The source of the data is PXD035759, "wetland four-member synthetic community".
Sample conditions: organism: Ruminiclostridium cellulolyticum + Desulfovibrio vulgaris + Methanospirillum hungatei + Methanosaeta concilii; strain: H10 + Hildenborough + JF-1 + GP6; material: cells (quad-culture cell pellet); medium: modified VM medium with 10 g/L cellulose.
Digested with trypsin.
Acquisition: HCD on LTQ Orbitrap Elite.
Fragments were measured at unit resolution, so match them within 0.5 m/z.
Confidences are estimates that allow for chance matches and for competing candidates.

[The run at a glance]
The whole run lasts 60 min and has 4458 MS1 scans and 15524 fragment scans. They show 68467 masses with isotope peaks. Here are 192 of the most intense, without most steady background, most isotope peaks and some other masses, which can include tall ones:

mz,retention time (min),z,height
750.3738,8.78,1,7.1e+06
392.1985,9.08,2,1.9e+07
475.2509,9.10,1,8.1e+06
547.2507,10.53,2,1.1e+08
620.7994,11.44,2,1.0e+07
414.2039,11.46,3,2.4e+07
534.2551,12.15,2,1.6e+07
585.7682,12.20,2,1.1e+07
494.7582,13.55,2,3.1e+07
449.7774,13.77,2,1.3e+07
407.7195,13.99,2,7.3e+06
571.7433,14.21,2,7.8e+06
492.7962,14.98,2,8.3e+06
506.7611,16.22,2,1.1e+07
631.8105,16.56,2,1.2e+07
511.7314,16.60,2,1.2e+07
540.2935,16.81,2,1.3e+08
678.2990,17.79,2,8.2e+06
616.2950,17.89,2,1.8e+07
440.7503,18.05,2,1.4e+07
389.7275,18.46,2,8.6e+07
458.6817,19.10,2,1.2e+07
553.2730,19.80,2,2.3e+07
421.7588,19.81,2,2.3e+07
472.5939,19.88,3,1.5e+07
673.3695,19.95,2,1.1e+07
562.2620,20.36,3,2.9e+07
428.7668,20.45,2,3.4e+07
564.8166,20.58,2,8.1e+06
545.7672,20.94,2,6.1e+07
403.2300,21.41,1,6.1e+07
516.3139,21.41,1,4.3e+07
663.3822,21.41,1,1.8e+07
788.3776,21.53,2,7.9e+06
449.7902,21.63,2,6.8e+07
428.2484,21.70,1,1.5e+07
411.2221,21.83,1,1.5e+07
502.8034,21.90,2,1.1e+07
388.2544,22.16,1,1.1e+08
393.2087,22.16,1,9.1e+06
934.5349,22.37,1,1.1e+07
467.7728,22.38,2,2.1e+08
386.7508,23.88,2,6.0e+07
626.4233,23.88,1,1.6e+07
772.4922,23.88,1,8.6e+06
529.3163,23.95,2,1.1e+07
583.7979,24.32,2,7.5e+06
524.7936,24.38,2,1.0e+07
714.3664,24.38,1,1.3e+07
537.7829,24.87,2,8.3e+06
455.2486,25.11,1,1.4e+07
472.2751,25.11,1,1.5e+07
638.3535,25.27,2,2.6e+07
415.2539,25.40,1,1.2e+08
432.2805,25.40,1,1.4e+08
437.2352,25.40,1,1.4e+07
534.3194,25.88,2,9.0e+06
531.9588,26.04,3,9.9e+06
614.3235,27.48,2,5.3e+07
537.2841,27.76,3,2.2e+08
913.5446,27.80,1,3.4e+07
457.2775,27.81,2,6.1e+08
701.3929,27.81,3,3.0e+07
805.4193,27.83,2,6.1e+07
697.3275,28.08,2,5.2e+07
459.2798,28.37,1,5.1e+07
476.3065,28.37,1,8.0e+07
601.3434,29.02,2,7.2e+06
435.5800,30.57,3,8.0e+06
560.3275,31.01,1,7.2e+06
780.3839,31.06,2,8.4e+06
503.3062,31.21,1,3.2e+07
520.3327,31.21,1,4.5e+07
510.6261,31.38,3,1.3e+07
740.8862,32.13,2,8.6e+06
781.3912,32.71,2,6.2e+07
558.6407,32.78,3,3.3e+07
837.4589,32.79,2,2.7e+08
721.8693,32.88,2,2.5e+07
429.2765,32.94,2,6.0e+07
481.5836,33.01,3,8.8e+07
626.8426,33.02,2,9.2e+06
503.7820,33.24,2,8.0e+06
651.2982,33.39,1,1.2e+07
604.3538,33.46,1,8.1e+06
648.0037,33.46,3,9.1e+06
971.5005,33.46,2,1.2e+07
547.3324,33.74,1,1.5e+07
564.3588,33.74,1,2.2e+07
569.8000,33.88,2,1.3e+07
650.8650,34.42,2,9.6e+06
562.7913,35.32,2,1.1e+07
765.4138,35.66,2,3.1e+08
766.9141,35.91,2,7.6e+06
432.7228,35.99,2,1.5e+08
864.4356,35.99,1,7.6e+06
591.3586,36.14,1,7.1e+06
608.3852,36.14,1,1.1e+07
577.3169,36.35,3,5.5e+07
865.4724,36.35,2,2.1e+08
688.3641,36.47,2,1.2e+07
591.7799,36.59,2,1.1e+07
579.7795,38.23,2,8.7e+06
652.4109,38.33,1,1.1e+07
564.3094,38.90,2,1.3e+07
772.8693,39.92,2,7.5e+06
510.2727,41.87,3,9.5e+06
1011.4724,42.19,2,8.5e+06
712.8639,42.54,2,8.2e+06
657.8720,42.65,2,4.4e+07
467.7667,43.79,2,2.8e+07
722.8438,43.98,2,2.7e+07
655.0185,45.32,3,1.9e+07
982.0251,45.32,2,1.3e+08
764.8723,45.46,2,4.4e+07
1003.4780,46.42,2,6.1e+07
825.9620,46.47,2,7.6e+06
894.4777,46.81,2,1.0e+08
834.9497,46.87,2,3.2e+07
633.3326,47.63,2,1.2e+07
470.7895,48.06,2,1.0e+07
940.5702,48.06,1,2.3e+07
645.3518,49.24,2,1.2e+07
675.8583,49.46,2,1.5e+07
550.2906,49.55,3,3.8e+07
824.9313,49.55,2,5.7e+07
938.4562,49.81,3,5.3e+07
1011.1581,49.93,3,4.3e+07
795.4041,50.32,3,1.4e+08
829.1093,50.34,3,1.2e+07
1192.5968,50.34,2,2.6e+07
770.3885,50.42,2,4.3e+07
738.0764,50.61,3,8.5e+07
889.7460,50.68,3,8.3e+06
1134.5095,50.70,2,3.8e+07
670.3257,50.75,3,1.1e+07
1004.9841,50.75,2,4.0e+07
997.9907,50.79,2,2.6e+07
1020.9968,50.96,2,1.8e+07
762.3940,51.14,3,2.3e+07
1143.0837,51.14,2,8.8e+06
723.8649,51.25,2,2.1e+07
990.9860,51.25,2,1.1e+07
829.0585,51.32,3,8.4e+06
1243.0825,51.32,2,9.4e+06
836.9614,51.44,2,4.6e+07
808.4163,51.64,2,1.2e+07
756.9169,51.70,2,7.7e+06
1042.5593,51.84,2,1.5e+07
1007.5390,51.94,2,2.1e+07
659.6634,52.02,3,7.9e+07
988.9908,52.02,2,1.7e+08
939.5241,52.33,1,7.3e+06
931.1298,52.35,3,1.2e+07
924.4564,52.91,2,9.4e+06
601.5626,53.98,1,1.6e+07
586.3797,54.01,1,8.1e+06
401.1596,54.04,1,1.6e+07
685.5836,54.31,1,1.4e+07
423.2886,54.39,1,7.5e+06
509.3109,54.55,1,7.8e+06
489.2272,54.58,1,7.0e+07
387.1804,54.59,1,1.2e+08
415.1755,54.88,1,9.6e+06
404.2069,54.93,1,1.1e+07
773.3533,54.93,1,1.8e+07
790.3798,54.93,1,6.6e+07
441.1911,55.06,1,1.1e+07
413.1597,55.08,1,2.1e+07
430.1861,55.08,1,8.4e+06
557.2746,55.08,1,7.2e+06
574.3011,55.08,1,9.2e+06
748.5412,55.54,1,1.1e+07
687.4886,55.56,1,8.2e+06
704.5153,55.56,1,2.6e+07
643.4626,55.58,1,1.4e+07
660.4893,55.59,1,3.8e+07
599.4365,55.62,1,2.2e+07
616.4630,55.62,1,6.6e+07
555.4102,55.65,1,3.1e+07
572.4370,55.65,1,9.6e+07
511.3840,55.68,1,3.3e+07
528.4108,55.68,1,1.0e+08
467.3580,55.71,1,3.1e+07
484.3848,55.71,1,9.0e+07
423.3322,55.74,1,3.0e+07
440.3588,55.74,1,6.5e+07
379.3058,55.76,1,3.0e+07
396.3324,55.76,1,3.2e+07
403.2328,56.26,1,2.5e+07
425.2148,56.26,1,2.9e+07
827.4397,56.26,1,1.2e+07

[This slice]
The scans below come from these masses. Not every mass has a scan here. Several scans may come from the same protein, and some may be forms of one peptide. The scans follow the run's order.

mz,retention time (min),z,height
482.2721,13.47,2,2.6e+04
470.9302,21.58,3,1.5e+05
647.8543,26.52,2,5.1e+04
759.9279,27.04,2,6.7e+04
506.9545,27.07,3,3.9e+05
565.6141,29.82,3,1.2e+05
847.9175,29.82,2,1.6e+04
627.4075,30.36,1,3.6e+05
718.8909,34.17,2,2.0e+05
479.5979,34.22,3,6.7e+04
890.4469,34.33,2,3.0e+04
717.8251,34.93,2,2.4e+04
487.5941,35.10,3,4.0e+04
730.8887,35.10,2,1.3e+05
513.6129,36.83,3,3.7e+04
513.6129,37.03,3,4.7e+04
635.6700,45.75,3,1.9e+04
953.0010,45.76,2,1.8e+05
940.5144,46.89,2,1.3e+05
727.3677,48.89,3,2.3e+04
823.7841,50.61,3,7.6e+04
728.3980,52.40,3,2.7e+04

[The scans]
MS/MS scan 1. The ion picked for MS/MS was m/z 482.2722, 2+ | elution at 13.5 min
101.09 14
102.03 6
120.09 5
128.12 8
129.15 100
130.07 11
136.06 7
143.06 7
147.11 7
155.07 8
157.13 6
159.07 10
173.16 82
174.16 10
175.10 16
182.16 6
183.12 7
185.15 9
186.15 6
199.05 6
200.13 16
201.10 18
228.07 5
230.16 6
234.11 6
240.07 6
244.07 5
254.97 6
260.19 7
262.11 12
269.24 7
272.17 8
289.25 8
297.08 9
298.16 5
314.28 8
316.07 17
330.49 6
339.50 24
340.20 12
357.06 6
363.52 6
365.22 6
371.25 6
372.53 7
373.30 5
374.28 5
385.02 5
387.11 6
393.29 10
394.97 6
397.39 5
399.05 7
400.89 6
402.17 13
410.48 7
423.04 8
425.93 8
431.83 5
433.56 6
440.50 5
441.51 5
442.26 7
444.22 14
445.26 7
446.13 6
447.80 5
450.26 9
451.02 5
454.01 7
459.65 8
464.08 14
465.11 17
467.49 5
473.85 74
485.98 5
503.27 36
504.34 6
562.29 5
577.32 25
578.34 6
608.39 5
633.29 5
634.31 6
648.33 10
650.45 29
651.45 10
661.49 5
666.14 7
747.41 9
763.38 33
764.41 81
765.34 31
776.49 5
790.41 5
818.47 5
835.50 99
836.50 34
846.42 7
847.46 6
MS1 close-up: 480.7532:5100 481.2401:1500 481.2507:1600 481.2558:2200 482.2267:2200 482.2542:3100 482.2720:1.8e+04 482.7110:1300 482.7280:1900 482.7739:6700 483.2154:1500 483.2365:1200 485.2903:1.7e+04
Rank 1: KANFTLNR 0.99
Protein: Penicillin-binding protein 1A (Ccel_2876, B8I870)
Annotated peaks: 101.09 a1, 120.09 imm F, 157.13 y1-H2O, 175.10 y1, 182.16 b2-H2O, 183.12 b2-NH3, 200.13 b2, 272.17 y2-NH3, 289.25 y2, 297.08 b3-NH3, 402.17 y3, 444.22 b4-NH3, 503.27 y4, 504.34 y4 iso1, 562.29 b5, 633.29 y5-NH3, 650.45 y5, 651.45 y5 iso1, 747.41 y6-NH3, 764.41 y6, 765.34 y6 iso1, 835.50 y7, 836.50 y7 iso1

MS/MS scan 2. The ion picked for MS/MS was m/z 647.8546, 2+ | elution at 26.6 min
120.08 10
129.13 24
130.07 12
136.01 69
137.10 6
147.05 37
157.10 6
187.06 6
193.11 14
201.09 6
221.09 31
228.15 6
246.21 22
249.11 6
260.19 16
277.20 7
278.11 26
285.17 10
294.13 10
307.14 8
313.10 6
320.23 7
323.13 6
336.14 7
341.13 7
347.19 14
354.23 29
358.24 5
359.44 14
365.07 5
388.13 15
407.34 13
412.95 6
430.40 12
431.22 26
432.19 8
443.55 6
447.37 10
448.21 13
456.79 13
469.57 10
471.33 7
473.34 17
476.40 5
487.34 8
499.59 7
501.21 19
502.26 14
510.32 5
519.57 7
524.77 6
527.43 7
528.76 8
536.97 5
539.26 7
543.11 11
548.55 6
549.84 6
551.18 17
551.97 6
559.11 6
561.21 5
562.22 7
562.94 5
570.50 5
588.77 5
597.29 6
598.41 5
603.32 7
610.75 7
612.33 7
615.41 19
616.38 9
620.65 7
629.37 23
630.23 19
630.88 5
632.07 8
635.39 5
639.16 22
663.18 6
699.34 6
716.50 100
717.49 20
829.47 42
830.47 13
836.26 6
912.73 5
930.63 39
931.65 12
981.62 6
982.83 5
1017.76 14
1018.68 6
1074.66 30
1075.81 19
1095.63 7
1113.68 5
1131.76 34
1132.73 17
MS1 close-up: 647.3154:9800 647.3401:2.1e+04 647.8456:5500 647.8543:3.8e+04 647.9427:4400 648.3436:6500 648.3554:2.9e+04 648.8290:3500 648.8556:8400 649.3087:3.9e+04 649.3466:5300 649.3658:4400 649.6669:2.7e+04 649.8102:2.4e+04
Rank 1: YGGSTITQQLVK 0.99
Protein: Penicillin-binding protein 1A (Ccel_2876, B8I870)
Annotated peaks: 129.13 y1-H2O, 147.05 y1, 193.11 a2, 221.09 b2, 228.15 y2-H2O, 246.21 y2, 260.19 b3-H2O, 278.11 b3, 347.19 b4-H2O, 448.21 b5-H2O, 487.34 y4, 561.21 b6-H2O, 615.41 y5, 616.38 y5 iso1, 639.16 p-H2O++, 699.34 y6-NH3, 716.50 y6, 717.49 y6 iso1, 829.47 y7, 830.47 y7 iso1, 930.63 y8, 931.65 y8 iso1, 1017.76 y9, 1018.68 y9 iso1, 1074.66 y10, 1075.81 y10 iso1, 1113.68 y11-H2O, 1131.76 y11, 1132.73 y11 iso1

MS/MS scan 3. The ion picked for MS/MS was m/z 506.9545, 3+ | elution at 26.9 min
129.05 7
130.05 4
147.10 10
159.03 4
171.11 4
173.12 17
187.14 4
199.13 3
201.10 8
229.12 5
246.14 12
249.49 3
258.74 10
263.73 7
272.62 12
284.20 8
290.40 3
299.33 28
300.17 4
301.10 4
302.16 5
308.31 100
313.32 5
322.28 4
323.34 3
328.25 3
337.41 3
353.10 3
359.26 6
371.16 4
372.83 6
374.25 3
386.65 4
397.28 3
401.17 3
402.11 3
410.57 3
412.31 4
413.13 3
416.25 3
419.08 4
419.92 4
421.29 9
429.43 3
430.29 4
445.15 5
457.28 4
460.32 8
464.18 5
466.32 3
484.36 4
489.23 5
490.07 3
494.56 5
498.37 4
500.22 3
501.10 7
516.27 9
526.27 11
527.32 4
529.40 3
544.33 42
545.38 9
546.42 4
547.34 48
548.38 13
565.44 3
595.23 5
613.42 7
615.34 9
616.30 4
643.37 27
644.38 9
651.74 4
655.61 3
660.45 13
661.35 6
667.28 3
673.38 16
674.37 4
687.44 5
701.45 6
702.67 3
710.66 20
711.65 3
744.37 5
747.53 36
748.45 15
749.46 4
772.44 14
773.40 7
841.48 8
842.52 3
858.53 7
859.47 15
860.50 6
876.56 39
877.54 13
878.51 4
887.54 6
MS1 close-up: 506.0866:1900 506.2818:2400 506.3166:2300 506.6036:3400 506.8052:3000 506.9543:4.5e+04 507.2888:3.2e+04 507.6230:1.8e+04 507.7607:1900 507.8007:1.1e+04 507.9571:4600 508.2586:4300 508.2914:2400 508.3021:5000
Rank 1: VSRNSVESISTIVK 0.99
Protein: cellulase (Ccel_0428, B8I5Z4)
Annotated peaks: 147.10 y1, 187.14 b2, 246.14 y2, 272.62 b5++, 359.26 y3, 421.29 b8-H2O++, 457.28 b4, 460.32 y4, 516.27 a5, 526.27 b5-H2O, 529.40 y5-H2O, 544.33 b5, 545.38 b5 iso1, 547.34 y5, 548.38 y5 iso1, 643.37 b6, 644.38 b6 iso1, 660.45 y6, 661.35 y6 iso1, 710.66 y13++, 747.53 y7, 748.45 y7 iso1, 772.44 b7, 773.40 b7 iso1, 841.48 b8-H2O, 842.52 b8-H2O iso1, 859.47 b8, 860.50 b8 iso1, 876.56 y8, 877.54 y8 iso1

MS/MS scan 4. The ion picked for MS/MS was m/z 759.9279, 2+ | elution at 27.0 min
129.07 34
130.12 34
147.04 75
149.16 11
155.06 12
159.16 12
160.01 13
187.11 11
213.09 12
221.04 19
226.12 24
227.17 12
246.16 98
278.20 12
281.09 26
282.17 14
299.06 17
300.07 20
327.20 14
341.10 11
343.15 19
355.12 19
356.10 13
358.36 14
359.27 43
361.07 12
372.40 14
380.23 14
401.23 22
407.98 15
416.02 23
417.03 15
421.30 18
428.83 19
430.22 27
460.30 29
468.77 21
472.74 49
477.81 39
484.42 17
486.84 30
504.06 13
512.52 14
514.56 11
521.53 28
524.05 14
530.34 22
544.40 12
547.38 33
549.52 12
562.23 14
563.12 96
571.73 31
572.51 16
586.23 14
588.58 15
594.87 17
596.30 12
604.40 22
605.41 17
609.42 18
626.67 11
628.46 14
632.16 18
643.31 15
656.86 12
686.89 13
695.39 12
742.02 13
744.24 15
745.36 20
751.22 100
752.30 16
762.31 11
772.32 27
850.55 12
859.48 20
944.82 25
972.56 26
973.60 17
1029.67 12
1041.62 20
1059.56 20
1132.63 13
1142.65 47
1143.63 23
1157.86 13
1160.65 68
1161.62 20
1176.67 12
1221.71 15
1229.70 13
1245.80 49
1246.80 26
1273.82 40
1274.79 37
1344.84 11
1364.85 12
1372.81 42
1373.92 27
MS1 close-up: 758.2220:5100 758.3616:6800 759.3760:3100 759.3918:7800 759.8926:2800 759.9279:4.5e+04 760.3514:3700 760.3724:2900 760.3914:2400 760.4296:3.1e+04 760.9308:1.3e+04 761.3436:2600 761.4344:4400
Same neutral mass as scan 3, at another charge and at about the same time. Recurring here: that scan's b6, b7, b8, y1, y2, y3, y4 and y5.
Rank 1: VSRNSVESISTIVK 0.99
Protein: cellulase (Ccel_0428, B8I5Z4)
Annotated peaks: 129.07 y1-H2O, 147.04 y1, 159.16 a2, 187.11 b2, 246.16 y2, 343.15 b3, 359.27 y3, 460.30 y4, 530.34 y5-NH3 or b10++, 544.40 b5, 547.38 y5, 643.31 b6, 751.22 p-H2O++, 772.32 b7, 859.48 b8, 972.56 b9, 973.60 b9 iso1, 1041.62 b10-H2O, 1059.56 b10, 1142.65 b11-H2O, 1143.63 b11-H2O iso1, 1160.65 b11, 1161.62 b11 iso1, 1176.67 y11, 1273.82 b12, 1274.79 b12 iso1, 1372.81 b13, 1373.92 b13 iso1

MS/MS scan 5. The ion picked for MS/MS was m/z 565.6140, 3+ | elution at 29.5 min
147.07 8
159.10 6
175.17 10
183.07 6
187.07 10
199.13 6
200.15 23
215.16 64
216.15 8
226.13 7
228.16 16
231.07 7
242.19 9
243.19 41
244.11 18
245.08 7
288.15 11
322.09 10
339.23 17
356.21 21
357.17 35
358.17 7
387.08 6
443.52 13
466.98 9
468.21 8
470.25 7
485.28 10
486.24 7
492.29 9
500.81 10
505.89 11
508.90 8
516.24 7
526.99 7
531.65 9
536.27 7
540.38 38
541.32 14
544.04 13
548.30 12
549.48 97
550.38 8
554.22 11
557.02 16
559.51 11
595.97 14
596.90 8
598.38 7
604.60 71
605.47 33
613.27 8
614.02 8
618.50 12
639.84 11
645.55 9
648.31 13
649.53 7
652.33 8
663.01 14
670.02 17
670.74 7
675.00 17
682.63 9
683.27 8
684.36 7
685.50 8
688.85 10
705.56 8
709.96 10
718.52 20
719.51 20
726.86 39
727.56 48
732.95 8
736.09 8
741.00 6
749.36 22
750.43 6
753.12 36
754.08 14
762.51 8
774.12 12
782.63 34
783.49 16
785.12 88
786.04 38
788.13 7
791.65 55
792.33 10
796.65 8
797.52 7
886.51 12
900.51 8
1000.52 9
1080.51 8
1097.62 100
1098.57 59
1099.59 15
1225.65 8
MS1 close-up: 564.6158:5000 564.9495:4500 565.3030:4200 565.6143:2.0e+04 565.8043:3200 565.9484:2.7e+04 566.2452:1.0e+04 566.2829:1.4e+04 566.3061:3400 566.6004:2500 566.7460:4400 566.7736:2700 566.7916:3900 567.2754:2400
Rank 1: IENLQPNHTYYFR 0.99
Protein: Fibronectin type III domain protein (Ccel_0277, B8I584)
Annotated peaks: 175.17 y1, 215.16 a2, 243.19 b2, 322.09 y2, 339.23 b3-H2O or b6-H2O++, 357.17 b3, 358.17 b3 iso1, 470.25 b4, 485.28 y3, 500.81 y7++, 549.48 y8++, 598.38 b5, 613.27 y9++, 648.31 y4, 670.02 y10++, 726.86 y11++, 749.36 y5, 750.43 y5 iso1, 791.65 y12++, 886.51 y6, 1000.52 y7, 1080.51 y8-NH3, 1097.62 y8, 1098.57 y8 iso1, 1225.65 y9

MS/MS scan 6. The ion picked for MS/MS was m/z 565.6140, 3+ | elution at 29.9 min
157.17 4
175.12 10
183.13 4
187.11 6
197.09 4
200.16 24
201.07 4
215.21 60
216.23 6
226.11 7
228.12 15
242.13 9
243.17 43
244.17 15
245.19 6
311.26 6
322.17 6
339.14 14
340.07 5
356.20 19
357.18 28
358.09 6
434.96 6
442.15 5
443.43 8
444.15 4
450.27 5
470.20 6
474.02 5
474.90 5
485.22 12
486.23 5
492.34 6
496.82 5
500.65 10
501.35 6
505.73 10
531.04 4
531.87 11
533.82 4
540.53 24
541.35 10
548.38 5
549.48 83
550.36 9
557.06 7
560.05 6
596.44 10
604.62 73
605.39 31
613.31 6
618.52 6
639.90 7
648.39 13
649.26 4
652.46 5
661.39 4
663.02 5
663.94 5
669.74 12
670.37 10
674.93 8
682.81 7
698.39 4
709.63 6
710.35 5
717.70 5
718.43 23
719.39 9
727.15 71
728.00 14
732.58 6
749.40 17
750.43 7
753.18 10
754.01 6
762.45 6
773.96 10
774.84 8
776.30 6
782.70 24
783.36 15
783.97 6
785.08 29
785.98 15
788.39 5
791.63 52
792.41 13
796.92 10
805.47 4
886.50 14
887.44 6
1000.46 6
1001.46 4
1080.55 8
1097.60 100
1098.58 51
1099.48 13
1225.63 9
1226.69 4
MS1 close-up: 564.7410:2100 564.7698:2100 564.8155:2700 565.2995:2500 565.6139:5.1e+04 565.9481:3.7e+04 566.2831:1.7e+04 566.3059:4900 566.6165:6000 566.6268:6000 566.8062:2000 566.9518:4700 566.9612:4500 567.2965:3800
The same precursor as scan 5 and at about the same time. Recurring here: scan 5's y7++, y8, y8++, y9, y9++, y10++, y11++ and y12++.
Rank 1: IENLQPNHTYYFR 0.99
Protein: Fibronectin type III domain protein (Ccel_0277, B8I584)
Annotated peaks: 157.17 y1-H2O, 175.12 y1, 215.21 a2, 243.17 b2, 322.17 y2, 339.14 b3-H2O or b6-H2O++, 357.18 b3, 358.09 b3 iso1, 470.20 b4, 485.22 y3, 486.23 y3 iso1, 500.65 y7++, 540.53 y8-H2O++, 549.48 y8++, 613.31 y9++, 648.39 y4, 649.26 y4 iso1, 669.74 y10++, 727.15 y11++, 749.40 y5, 750.43 y5 iso1, 791.63 y12++, 886.50 y6, 887.44 y6 iso1, 1000.46 y7, 1001.46 y7 iso1, 1080.55 y8-NH3, 1097.60 y8, 1098.58 y8 iso1, 1225.63 y9, 1226.69 y9 iso1

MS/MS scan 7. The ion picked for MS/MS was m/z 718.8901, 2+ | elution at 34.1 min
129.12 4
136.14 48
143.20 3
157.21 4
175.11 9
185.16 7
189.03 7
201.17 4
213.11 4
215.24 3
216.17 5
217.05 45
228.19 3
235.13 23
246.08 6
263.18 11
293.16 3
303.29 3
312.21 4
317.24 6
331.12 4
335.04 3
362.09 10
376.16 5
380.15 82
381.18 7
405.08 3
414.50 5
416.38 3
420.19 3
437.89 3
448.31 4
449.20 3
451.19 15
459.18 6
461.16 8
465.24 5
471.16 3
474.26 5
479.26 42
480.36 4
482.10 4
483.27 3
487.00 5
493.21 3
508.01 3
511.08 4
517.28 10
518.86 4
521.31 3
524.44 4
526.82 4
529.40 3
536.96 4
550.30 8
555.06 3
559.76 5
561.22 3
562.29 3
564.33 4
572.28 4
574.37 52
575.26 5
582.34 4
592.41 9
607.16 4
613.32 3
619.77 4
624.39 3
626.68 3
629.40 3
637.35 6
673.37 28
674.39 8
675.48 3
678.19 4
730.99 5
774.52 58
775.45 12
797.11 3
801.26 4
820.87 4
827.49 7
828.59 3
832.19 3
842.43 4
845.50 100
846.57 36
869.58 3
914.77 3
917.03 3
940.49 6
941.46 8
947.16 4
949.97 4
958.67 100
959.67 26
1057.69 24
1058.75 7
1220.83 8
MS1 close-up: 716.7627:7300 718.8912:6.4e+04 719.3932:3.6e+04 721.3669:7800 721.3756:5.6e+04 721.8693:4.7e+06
Rank 1: SEYVIATVGTVAAR 0.99
Protein: Aspartate--tRNA ligase (aspS, B8I3F1)
Annotated peaks: 136.14 imm Y, 157.21 y1-H2O, 175.11 y1, 189.03 a2, 217.05 b2, 228.19 y2-H2O, 246.08 y2, 317.24 y3, 362.09 b3-H2O, 380.15 b3, 381.18 b3 iso1, 416.38 y4, 451.19 a4, 461.16 b4-H2O, 479.26 b4, 480.36 b4 iso1, 517.28 y5, 564.33 a5, 574.37 y6, 575.26 y6 iso1, 592.41 b5, 673.37 y7, 674.39 y7 iso1, 774.52 y8, 775.45 y8 iso1, 827.49 y9-H2O, 845.50 y9, 846.57 y9 iso1, 958.67 y10, 959.67 y10 iso1, 1057.69 y11, 1058.75 y11 iso1, 1220.83 y12

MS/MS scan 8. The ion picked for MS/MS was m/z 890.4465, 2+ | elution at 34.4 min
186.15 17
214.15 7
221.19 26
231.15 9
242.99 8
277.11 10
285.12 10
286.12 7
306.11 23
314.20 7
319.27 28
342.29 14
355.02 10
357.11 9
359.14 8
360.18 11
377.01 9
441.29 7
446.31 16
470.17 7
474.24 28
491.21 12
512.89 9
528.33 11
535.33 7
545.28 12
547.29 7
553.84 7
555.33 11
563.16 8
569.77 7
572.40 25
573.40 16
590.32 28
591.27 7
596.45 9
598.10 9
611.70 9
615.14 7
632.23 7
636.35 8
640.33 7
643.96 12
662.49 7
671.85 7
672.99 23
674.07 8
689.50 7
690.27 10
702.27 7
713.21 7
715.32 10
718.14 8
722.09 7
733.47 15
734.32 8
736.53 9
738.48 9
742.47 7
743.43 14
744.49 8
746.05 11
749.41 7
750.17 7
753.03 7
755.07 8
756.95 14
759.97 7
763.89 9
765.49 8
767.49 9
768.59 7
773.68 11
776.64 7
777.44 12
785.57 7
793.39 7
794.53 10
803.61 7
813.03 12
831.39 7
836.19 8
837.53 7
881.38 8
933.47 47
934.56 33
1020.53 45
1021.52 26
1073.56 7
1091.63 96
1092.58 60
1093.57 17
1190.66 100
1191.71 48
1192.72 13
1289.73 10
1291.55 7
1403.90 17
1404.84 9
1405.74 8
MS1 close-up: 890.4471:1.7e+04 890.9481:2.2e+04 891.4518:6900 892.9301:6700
Rank 1: TFGANVVASPSTLTN[Deamidated]SGR 0.98
Protein: Tryptophan synthase beta chain (trpB, B8I614)
Annotated peaks: 214.15 y2-H2O, 221.19 a2, 231.15 b2-H2O, 306.11 b3, 319.27 y3, 359.14 b4-H2O, 474.24 b5-NH3, 491.21 b5, 535.33 y5, 572.40 b6-H2O, 590.32 b6, 591.27 b6 iso1, 689.50 b7, 742.47 b8-H2O, 743.43 b8-NH3, 744.49 b8-NH3 iso1, 749.41 y7, 933.47 y9, 934.56 y9 iso1, 1020.53 y10, 1021.52 y10 iso1, 1073.56 y11-H2O, 1091.63 y11, 1092.58 y11 iso1, 1190.66 y12, 1191.71 y12 iso1, 1289.73 y13, 1403.90 y14, 1404.84 y14 iso1

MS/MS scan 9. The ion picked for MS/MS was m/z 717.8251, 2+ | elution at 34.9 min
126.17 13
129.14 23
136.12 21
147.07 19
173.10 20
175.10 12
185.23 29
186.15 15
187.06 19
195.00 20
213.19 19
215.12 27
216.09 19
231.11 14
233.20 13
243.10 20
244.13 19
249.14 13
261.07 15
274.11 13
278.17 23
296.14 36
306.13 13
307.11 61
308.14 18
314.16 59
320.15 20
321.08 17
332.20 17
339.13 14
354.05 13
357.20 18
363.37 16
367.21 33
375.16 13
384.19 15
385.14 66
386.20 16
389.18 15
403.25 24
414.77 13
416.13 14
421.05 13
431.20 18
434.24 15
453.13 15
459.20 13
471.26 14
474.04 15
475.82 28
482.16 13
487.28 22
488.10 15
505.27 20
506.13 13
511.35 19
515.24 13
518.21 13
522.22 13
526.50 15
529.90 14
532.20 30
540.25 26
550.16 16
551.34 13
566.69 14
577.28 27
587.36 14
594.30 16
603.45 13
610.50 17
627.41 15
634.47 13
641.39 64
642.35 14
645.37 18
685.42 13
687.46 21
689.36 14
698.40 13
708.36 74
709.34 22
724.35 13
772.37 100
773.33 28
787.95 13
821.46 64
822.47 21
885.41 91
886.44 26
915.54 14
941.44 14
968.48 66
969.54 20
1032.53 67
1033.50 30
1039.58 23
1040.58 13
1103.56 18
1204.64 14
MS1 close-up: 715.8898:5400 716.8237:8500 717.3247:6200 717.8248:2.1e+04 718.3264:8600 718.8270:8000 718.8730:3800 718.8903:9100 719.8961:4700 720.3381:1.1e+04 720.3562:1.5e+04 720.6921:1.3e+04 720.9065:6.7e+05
Rank 1: ETTAFLMTSM[Oxidation]MR 0.85 or ETTAFLMTSMM[Oxidation]R 0.15
Same sequence; the site is what is uncertain.
Protein: Penicillin-binding protein 1A (Ccel_2876, B8I870)
Annotated peaks, assuming the first: 175.10 y1, 213.19 b2-H2O, 231.11 b2, 306.13 y2, 314.16 b3-H2O, 332.20 b3, 385.14 b4-H2O, 386.20 b4-H2O iso1, 403.25 b4, 453.13 y3, 522.22 y4-H2O or a5, 532.20 b5-H2O, 540.25 y4, 550.16 b5, 641.39 y5, 642.35 y5 iso1, 645.37 b6-H2O, 708.36 p-H2O++, 772.37 y6, 773.33 y6 iso1, 885.41 y7, 886.44 y7 iso1, 1032.53 y8, 1033.50 y8 iso1, 1103.56 y9, 1204.64 y10

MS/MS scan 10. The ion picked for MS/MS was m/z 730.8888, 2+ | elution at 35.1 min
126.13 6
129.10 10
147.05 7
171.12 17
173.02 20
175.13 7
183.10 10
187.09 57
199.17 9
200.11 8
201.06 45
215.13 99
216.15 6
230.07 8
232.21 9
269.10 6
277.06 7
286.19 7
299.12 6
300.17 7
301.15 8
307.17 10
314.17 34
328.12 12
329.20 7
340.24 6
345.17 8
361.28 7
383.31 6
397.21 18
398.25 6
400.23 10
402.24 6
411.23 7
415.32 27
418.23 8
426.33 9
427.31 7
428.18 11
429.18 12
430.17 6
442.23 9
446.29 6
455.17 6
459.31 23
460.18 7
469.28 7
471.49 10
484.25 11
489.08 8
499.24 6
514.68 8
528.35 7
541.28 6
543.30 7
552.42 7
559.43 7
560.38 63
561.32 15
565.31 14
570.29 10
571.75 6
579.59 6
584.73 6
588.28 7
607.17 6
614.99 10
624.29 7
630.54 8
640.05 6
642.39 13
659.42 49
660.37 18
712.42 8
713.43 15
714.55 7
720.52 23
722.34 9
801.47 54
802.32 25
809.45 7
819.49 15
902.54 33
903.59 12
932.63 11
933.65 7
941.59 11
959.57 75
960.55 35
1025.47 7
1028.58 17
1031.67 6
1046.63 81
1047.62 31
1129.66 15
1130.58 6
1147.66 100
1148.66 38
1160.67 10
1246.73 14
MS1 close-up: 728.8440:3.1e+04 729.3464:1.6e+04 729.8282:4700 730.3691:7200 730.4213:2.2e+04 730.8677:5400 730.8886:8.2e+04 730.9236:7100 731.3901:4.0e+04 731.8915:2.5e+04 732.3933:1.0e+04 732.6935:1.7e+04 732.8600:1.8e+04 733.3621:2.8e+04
Rank 1: DVVTSGTAAVTGGLGR 0.99
Protein: Penicillin-binding protein 1A (Ccel_2876, B8I870)
Annotated peaks: 175.13 y1, 187.09 a2, 215.13 b2, 232.21 y2, 286.19 a3, 314.17 b3, 345.17 y3, 397.21 b4-H2O, 402.24 y4, 415.32 b4, 442.23 y5-NH3, 459.31 y5, 460.18 y5 iso1, 471.49 y11-H2O++, 484.25 b5-H2O, 541.28 b6-H2O, 543.30 y6-NH3, 559.43 b6, 560.38 y6, 561.32 y6 iso1, 614.99 y14-H2O++, 642.39 b7-H2O or y7-NH3, 659.42 y7, 660.37 b7, 712.42 y8-H2O, 713.43 b8-H2O or y8-NH3, 801.47 y9, 802.32 y9 iso1, 902.54 y10, 903.59 y10 iso1, 941.59 y11-H2O, 959.57 y11, 960.55 y11 iso1, 1028.58 y12-H2O, 1046.63 y12, 1047.62 y12 iso1, 1129.66 y13-H2O, 1147.66 y13, 1148.66 y13 iso1, 1246.73 y14

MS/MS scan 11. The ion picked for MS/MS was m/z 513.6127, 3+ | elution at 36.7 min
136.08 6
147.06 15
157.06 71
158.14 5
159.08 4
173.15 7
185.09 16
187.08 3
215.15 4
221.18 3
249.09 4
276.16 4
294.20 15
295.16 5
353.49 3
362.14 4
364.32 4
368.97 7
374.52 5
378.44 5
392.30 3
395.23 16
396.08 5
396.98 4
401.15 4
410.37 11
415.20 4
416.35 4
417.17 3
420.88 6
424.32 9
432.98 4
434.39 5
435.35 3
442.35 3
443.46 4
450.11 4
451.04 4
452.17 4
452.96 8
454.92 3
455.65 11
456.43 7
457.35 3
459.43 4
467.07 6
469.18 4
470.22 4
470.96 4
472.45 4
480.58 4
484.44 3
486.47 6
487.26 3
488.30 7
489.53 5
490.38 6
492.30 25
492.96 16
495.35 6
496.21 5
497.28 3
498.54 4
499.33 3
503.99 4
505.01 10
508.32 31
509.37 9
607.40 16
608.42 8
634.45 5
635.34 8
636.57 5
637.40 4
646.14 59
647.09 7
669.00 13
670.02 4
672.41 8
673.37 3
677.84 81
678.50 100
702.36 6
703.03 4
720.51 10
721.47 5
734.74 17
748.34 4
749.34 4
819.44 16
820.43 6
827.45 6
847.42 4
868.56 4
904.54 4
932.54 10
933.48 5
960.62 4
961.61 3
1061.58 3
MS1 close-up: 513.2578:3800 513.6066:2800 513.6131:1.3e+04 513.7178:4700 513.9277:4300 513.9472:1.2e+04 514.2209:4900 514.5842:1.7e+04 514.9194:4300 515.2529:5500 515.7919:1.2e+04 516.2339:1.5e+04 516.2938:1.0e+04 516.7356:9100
Rank 1: AISREDM[Oxidation]LVLTFK 0.99
Protein: cellulase (Ccel_0428, B8I5Z4)
Annotated peaks: 147.06 y1, 157.06 a2, 185.09 b2, 276.16 y2-H2O, 294.20 y2, 395.23 y3, 396.08 y3 iso1, 410.37 b7++, 508.32 y4, 509.37 y4 iso1, 607.40 y5, 608.42 y5 iso1, 669.00 y11-H2O++, 672.41 b6, 673.37 b6 iso1, 677.84 y11++, 720.51 y6, 721.47 y6 iso1, 734.74 y12++, 819.44 b7, 820.43 b7 iso1, 932.54 b8, 933.48 b8 iso1

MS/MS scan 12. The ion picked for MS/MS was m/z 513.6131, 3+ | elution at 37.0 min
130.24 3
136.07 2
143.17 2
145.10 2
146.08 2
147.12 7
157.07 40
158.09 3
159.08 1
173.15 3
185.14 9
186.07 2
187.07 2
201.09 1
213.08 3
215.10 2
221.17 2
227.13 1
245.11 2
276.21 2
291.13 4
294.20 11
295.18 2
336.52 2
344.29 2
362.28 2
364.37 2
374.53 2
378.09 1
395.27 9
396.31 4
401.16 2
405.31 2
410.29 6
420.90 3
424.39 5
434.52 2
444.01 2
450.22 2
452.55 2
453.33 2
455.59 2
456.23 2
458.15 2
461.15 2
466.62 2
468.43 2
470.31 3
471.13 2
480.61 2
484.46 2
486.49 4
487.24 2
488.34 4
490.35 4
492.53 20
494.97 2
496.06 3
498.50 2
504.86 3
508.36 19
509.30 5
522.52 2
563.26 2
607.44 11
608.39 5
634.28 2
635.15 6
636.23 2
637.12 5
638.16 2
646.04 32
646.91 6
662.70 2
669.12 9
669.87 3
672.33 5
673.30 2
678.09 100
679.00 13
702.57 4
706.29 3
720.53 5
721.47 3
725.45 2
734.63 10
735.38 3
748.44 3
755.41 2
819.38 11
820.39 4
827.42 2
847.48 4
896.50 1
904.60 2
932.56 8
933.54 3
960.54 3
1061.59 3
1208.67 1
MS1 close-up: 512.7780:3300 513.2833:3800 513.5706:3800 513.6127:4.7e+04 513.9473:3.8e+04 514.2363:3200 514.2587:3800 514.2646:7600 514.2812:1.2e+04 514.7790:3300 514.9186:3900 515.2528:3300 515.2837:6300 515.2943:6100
The same precursor as scan 11 and at about the same time. Recurring here: that scan's y1, y2, y3, y4, y5, y6, y11++ and y12++.
Rank 1: AISREDM[Oxidation]LVLTFK 0.99
Protein: cellulase (Ccel_0428, B8I5Z4)
Annotated peaks: 147.12 y1, 157.07 a2, 185.14 b2, 276.21 y2-H2O, 294.20 y2, 395.27 y3, 396.31 y3 iso1, 490.35 y4-H2O, 508.36 y4, 509.30 y4 iso1, 607.44 y5, 608.39 y5 iso1, 669.12 y11-H2O++, 672.33 b6, 673.30 b6 iso1, 678.09 y11++, 720.53 y6, 721.47 y6 iso1, 734.63 y12++, 819.38 b7, 820.39 b7 iso1, 932.56 b8, 933.54 b8 iso1

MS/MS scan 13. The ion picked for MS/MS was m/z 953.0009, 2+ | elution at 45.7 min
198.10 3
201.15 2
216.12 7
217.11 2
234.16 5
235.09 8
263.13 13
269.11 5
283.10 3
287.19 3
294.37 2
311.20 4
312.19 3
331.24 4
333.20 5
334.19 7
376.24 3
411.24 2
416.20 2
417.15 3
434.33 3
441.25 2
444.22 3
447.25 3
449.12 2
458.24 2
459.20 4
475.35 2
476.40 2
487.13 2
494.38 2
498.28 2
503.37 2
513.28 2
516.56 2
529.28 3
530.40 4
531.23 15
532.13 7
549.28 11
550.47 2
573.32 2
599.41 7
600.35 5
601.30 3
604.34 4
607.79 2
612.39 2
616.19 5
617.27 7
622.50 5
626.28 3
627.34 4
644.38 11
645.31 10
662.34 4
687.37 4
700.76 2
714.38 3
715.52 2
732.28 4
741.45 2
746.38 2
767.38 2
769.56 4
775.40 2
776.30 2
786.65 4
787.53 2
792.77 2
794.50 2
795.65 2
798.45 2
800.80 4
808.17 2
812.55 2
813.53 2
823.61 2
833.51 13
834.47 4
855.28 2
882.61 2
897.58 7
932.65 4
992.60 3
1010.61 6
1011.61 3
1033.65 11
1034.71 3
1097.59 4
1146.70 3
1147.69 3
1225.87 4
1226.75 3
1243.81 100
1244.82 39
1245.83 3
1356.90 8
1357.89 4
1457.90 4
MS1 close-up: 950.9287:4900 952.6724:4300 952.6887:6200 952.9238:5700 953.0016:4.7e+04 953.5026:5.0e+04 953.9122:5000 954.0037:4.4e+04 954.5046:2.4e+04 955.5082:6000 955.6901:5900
Rank 1: DFANTLPITVTQEQISK 0.99
Protein: Fibronectin type III domain protein (Ccel_0277, B8I584)
Annotated peaks: 234.16 y2, 235.09 a2, 263.13 b2, 334.19 b3, 475.35 y4, 531.23 b5-H2O, 532.13 b5-H2O iso1, 549.28 b5, 550.47 b5 iso1, 604.34 y5, 644.38 b6-H2O, 662.34 b6, 741.45 b7-H2O, 833.51 y7, 834.47 y7 iso1, 932.65 y8, 1033.65 y9, 1034.71 y9 iso1, 1146.70 y10, 1243.81 y11, 1244.82 y11 iso1, 1356.90 y12, 1357.89 y12 iso1, 1457.90 y13

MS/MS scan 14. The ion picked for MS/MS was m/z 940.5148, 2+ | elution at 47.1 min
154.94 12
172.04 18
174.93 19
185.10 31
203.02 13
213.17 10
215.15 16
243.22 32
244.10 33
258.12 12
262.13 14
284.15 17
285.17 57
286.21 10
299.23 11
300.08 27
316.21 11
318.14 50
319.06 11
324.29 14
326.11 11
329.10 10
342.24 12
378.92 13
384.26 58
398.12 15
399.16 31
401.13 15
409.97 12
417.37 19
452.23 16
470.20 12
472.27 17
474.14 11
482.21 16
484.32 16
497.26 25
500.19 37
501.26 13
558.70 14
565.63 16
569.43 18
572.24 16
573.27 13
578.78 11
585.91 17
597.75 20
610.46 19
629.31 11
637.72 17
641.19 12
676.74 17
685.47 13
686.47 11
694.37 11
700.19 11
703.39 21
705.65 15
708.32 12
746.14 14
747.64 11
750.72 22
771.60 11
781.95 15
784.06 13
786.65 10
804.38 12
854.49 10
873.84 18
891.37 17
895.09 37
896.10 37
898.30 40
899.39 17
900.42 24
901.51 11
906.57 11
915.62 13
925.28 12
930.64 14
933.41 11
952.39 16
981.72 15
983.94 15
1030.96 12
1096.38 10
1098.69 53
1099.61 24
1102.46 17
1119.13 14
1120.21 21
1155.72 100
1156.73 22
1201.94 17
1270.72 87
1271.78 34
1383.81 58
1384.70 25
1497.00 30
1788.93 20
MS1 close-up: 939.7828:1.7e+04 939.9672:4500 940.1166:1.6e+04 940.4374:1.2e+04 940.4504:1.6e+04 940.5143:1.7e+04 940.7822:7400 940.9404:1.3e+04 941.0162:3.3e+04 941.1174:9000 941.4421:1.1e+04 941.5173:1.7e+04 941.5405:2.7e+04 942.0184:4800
Rank 1: GNIVILDGPLGQSAQLER 0.99
Protein: Periplasmic binding protein/LacI transcriptional regulator (Ccel_1642, B8I2K0)
Annotated peaks: 172.04 b2, 285.17 b3, 384.26 b4, 417.37 y3, 497.26 b5, 610.46 b6, 685.47 y6-H2O, 703.39 y6, 1098.69 y10, 1099.61 y10 iso1, 1155.72 y11, 1156.73 y11 iso1, 1270.72 y12, 1271.78 y12 iso1, 1383.81 y13, 1384.70 y13 iso1, 1497.00 y14

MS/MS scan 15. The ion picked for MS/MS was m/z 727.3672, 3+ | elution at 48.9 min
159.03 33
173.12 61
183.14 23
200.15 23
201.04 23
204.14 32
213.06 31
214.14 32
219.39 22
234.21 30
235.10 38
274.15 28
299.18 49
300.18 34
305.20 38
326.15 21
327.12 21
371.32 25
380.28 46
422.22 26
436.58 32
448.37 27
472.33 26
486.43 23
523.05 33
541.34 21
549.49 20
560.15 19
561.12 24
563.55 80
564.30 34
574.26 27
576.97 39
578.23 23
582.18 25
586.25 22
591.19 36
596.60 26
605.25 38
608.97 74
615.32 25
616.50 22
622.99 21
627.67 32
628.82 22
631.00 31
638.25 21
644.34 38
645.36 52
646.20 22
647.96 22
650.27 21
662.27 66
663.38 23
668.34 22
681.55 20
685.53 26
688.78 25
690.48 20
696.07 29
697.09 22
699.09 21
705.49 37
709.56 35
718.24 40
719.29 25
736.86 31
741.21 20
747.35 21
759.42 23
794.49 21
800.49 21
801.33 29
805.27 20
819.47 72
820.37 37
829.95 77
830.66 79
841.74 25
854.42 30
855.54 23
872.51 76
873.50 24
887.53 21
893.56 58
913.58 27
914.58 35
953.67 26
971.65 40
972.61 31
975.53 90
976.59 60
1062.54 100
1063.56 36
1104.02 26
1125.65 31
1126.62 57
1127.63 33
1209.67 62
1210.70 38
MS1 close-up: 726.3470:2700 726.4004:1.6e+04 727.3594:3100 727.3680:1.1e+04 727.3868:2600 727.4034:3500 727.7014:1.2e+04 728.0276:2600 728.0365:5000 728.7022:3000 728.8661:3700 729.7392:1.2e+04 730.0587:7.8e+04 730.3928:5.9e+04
Rank 1: QIFSDAPIVFSGVNQEDVSK 0.99
Protein: Diguanylate cyclase/phosphodiesterase (Ccel_0626, B8I783)
Annotated peaks: 214.14 a2, 234.21 y2, 448.37 y4, 560.15 b10++, 574.26 b5-NH3, 605.25 y11++, 622.99 b12-H2O++, 644.34 b6-H2O, 662.27 b6, 663.38 b6 iso1, 681.55 b13++, 705.49 y6, 759.42 b7, 819.47 y7, 820.37 y7 iso1, 872.51 b8, 873.50 b8 iso1, 971.65 b9, 972.61 b9 iso1, 975.53 y9, 976.59 y9 iso1, 1062.54 y10, 1063.56 y10 iso1, 1209.67 y11, 1210.70 y11 iso1

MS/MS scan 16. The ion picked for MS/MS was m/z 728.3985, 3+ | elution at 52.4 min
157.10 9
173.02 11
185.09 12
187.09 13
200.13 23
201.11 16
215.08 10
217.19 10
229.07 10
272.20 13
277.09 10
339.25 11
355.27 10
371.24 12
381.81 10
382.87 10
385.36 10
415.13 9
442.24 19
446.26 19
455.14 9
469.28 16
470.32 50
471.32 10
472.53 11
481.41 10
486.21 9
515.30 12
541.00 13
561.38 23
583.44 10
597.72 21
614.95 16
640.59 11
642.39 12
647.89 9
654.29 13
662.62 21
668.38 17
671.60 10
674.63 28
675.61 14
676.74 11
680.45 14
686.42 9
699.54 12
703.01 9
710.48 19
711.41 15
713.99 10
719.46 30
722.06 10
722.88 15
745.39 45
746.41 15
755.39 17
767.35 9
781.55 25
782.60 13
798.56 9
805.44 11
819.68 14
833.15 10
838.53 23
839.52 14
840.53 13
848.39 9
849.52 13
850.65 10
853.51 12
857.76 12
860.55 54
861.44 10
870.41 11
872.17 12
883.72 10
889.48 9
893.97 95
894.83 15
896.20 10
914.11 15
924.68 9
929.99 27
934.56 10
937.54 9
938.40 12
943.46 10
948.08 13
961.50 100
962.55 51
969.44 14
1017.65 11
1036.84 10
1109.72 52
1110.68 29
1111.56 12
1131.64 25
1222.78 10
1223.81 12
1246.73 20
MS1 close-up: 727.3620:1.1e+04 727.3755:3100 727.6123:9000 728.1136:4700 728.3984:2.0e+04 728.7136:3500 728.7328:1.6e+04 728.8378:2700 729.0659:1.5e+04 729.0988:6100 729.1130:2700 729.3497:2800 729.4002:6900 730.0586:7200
Rank 1: KLDIPTIGVDGITDALDAVEK 0.99
Protein: Periplasmic binding protein/LacI transcriptional regulator (Ccel_1642, B8I2K0)
Annotated peaks: 339.25 b3-H2O, 446.26 y4, 470.32 b4, 471.32 b4 iso1, 561.38 y5, 662.62 b13++, 668.38 b6, 745.39 y7, 746.41 y7 iso1, 755.39 b15++, 781.55 b7, 782.60 b7 iso1, 838.53 b8, 839.52 b8 iso1, 857.76 y17++, 860.55 y8, 861.44 y8 iso1, 914.11 y18++, 937.54 b9, 961.50 y9, 962.55 y9 iso1, 1109.72 b11, 1110.68 b11 iso1, 1131.64 y11, 1222.78 b12, 1246.73 y12

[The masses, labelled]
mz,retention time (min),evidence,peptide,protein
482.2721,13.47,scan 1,KANFTLNR,Penicillin-binding protein 1A (B8I870)
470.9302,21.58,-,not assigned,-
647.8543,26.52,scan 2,YGGSTITQQLVK,Penicillin-binding protein 1A (B8I870)
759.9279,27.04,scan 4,VSRNSVESISTIVK,cellulase (B8I5Z4)
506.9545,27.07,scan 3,VSRNSVESISTIVK,cellulase (B8I5Z4)
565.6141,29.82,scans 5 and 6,IENLQPNHTYYFR,Fibronectin type III domain protein (B8I584)
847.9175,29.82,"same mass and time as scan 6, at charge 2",IENLQPNHTYYFR,Fibronectin type III domain protein (B8I584)
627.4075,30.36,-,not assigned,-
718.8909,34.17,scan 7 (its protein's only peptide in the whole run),SEYVIATVGTVAAR,aspS (rests on one peptide)
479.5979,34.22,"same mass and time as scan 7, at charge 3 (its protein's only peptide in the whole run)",SEYVIATVGTVAAR,aspS (rests on one peptide)
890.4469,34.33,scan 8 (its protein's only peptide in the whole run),TFGANVVASPSTLTN[Deamidated]SGR,trpB (rests on one peptide)
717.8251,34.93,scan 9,ETTAFLMTSM[Oxidation]MR (site uncertain),Penicillin-binding protein 1A (B8I870)
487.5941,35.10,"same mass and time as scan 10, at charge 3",DVVTSGTAAVTGGLGR,Penicillin-binding protein 1A (B8I870)
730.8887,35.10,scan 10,DVVTSGTAAVTGGLGR,Penicillin-binding protein 1A (B8I870)
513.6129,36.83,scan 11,AISREDM[Oxidation]LVLTFK,cellulase (B8I5Z4)
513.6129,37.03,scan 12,AISREDM[Oxidation]LVLTFK,cellulase (B8I5Z4)
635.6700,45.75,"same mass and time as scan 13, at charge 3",DFANTLPITVTQEQISK,Fibronectin type III domain protein (B8I584)
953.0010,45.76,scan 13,DFANTLPITVTQEQISK,Fibronectin type III domain protein (B8I584)
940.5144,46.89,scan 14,GNIVILDGPLGQSAQLER,Periplasmic binding protein/LacI transcriptional regulator (B8I2K0)
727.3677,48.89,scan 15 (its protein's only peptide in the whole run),QIFSDAPIVFSGVNQEDVSK,Diguanylate cyclase/phosphodiesterase (B8I783) (rests on one peptide)
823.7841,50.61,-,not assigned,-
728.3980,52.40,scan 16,KLDIPTIGVDGITDALDAVEK,Periplasmic binding protein/LacI transcriptional regulator (B8I2K0)

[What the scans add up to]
- Scans 1, 2, 9 and 10: 4 peptides of Penicillin-binding protein 1A (Ccel_2876, B8I870). These scans cover residues 147-158, 396-403 and 570-597 of its 861 residues.
- Scans 3, 4, 11 and 12: 2 peptides of cellulase (Ccel_0428, B8I5Z4). These scans cover residues 844-856 and 882-895 of its 930 residues.
- Scans 5, 6 and 13: 2 peptides of Fibronectin type III domain protein (Ccel_0277, B8I584). These scans cover residues 195-211 and 480-492 of its 1318 residues.
- Scans 14 and 16: 2 peptides of Periplasmic binding protein/LacI transcriptional regulator (Ccel_1642, B8I2K0). These scans cover residues 176-193 and 258-278 of its 333 residues.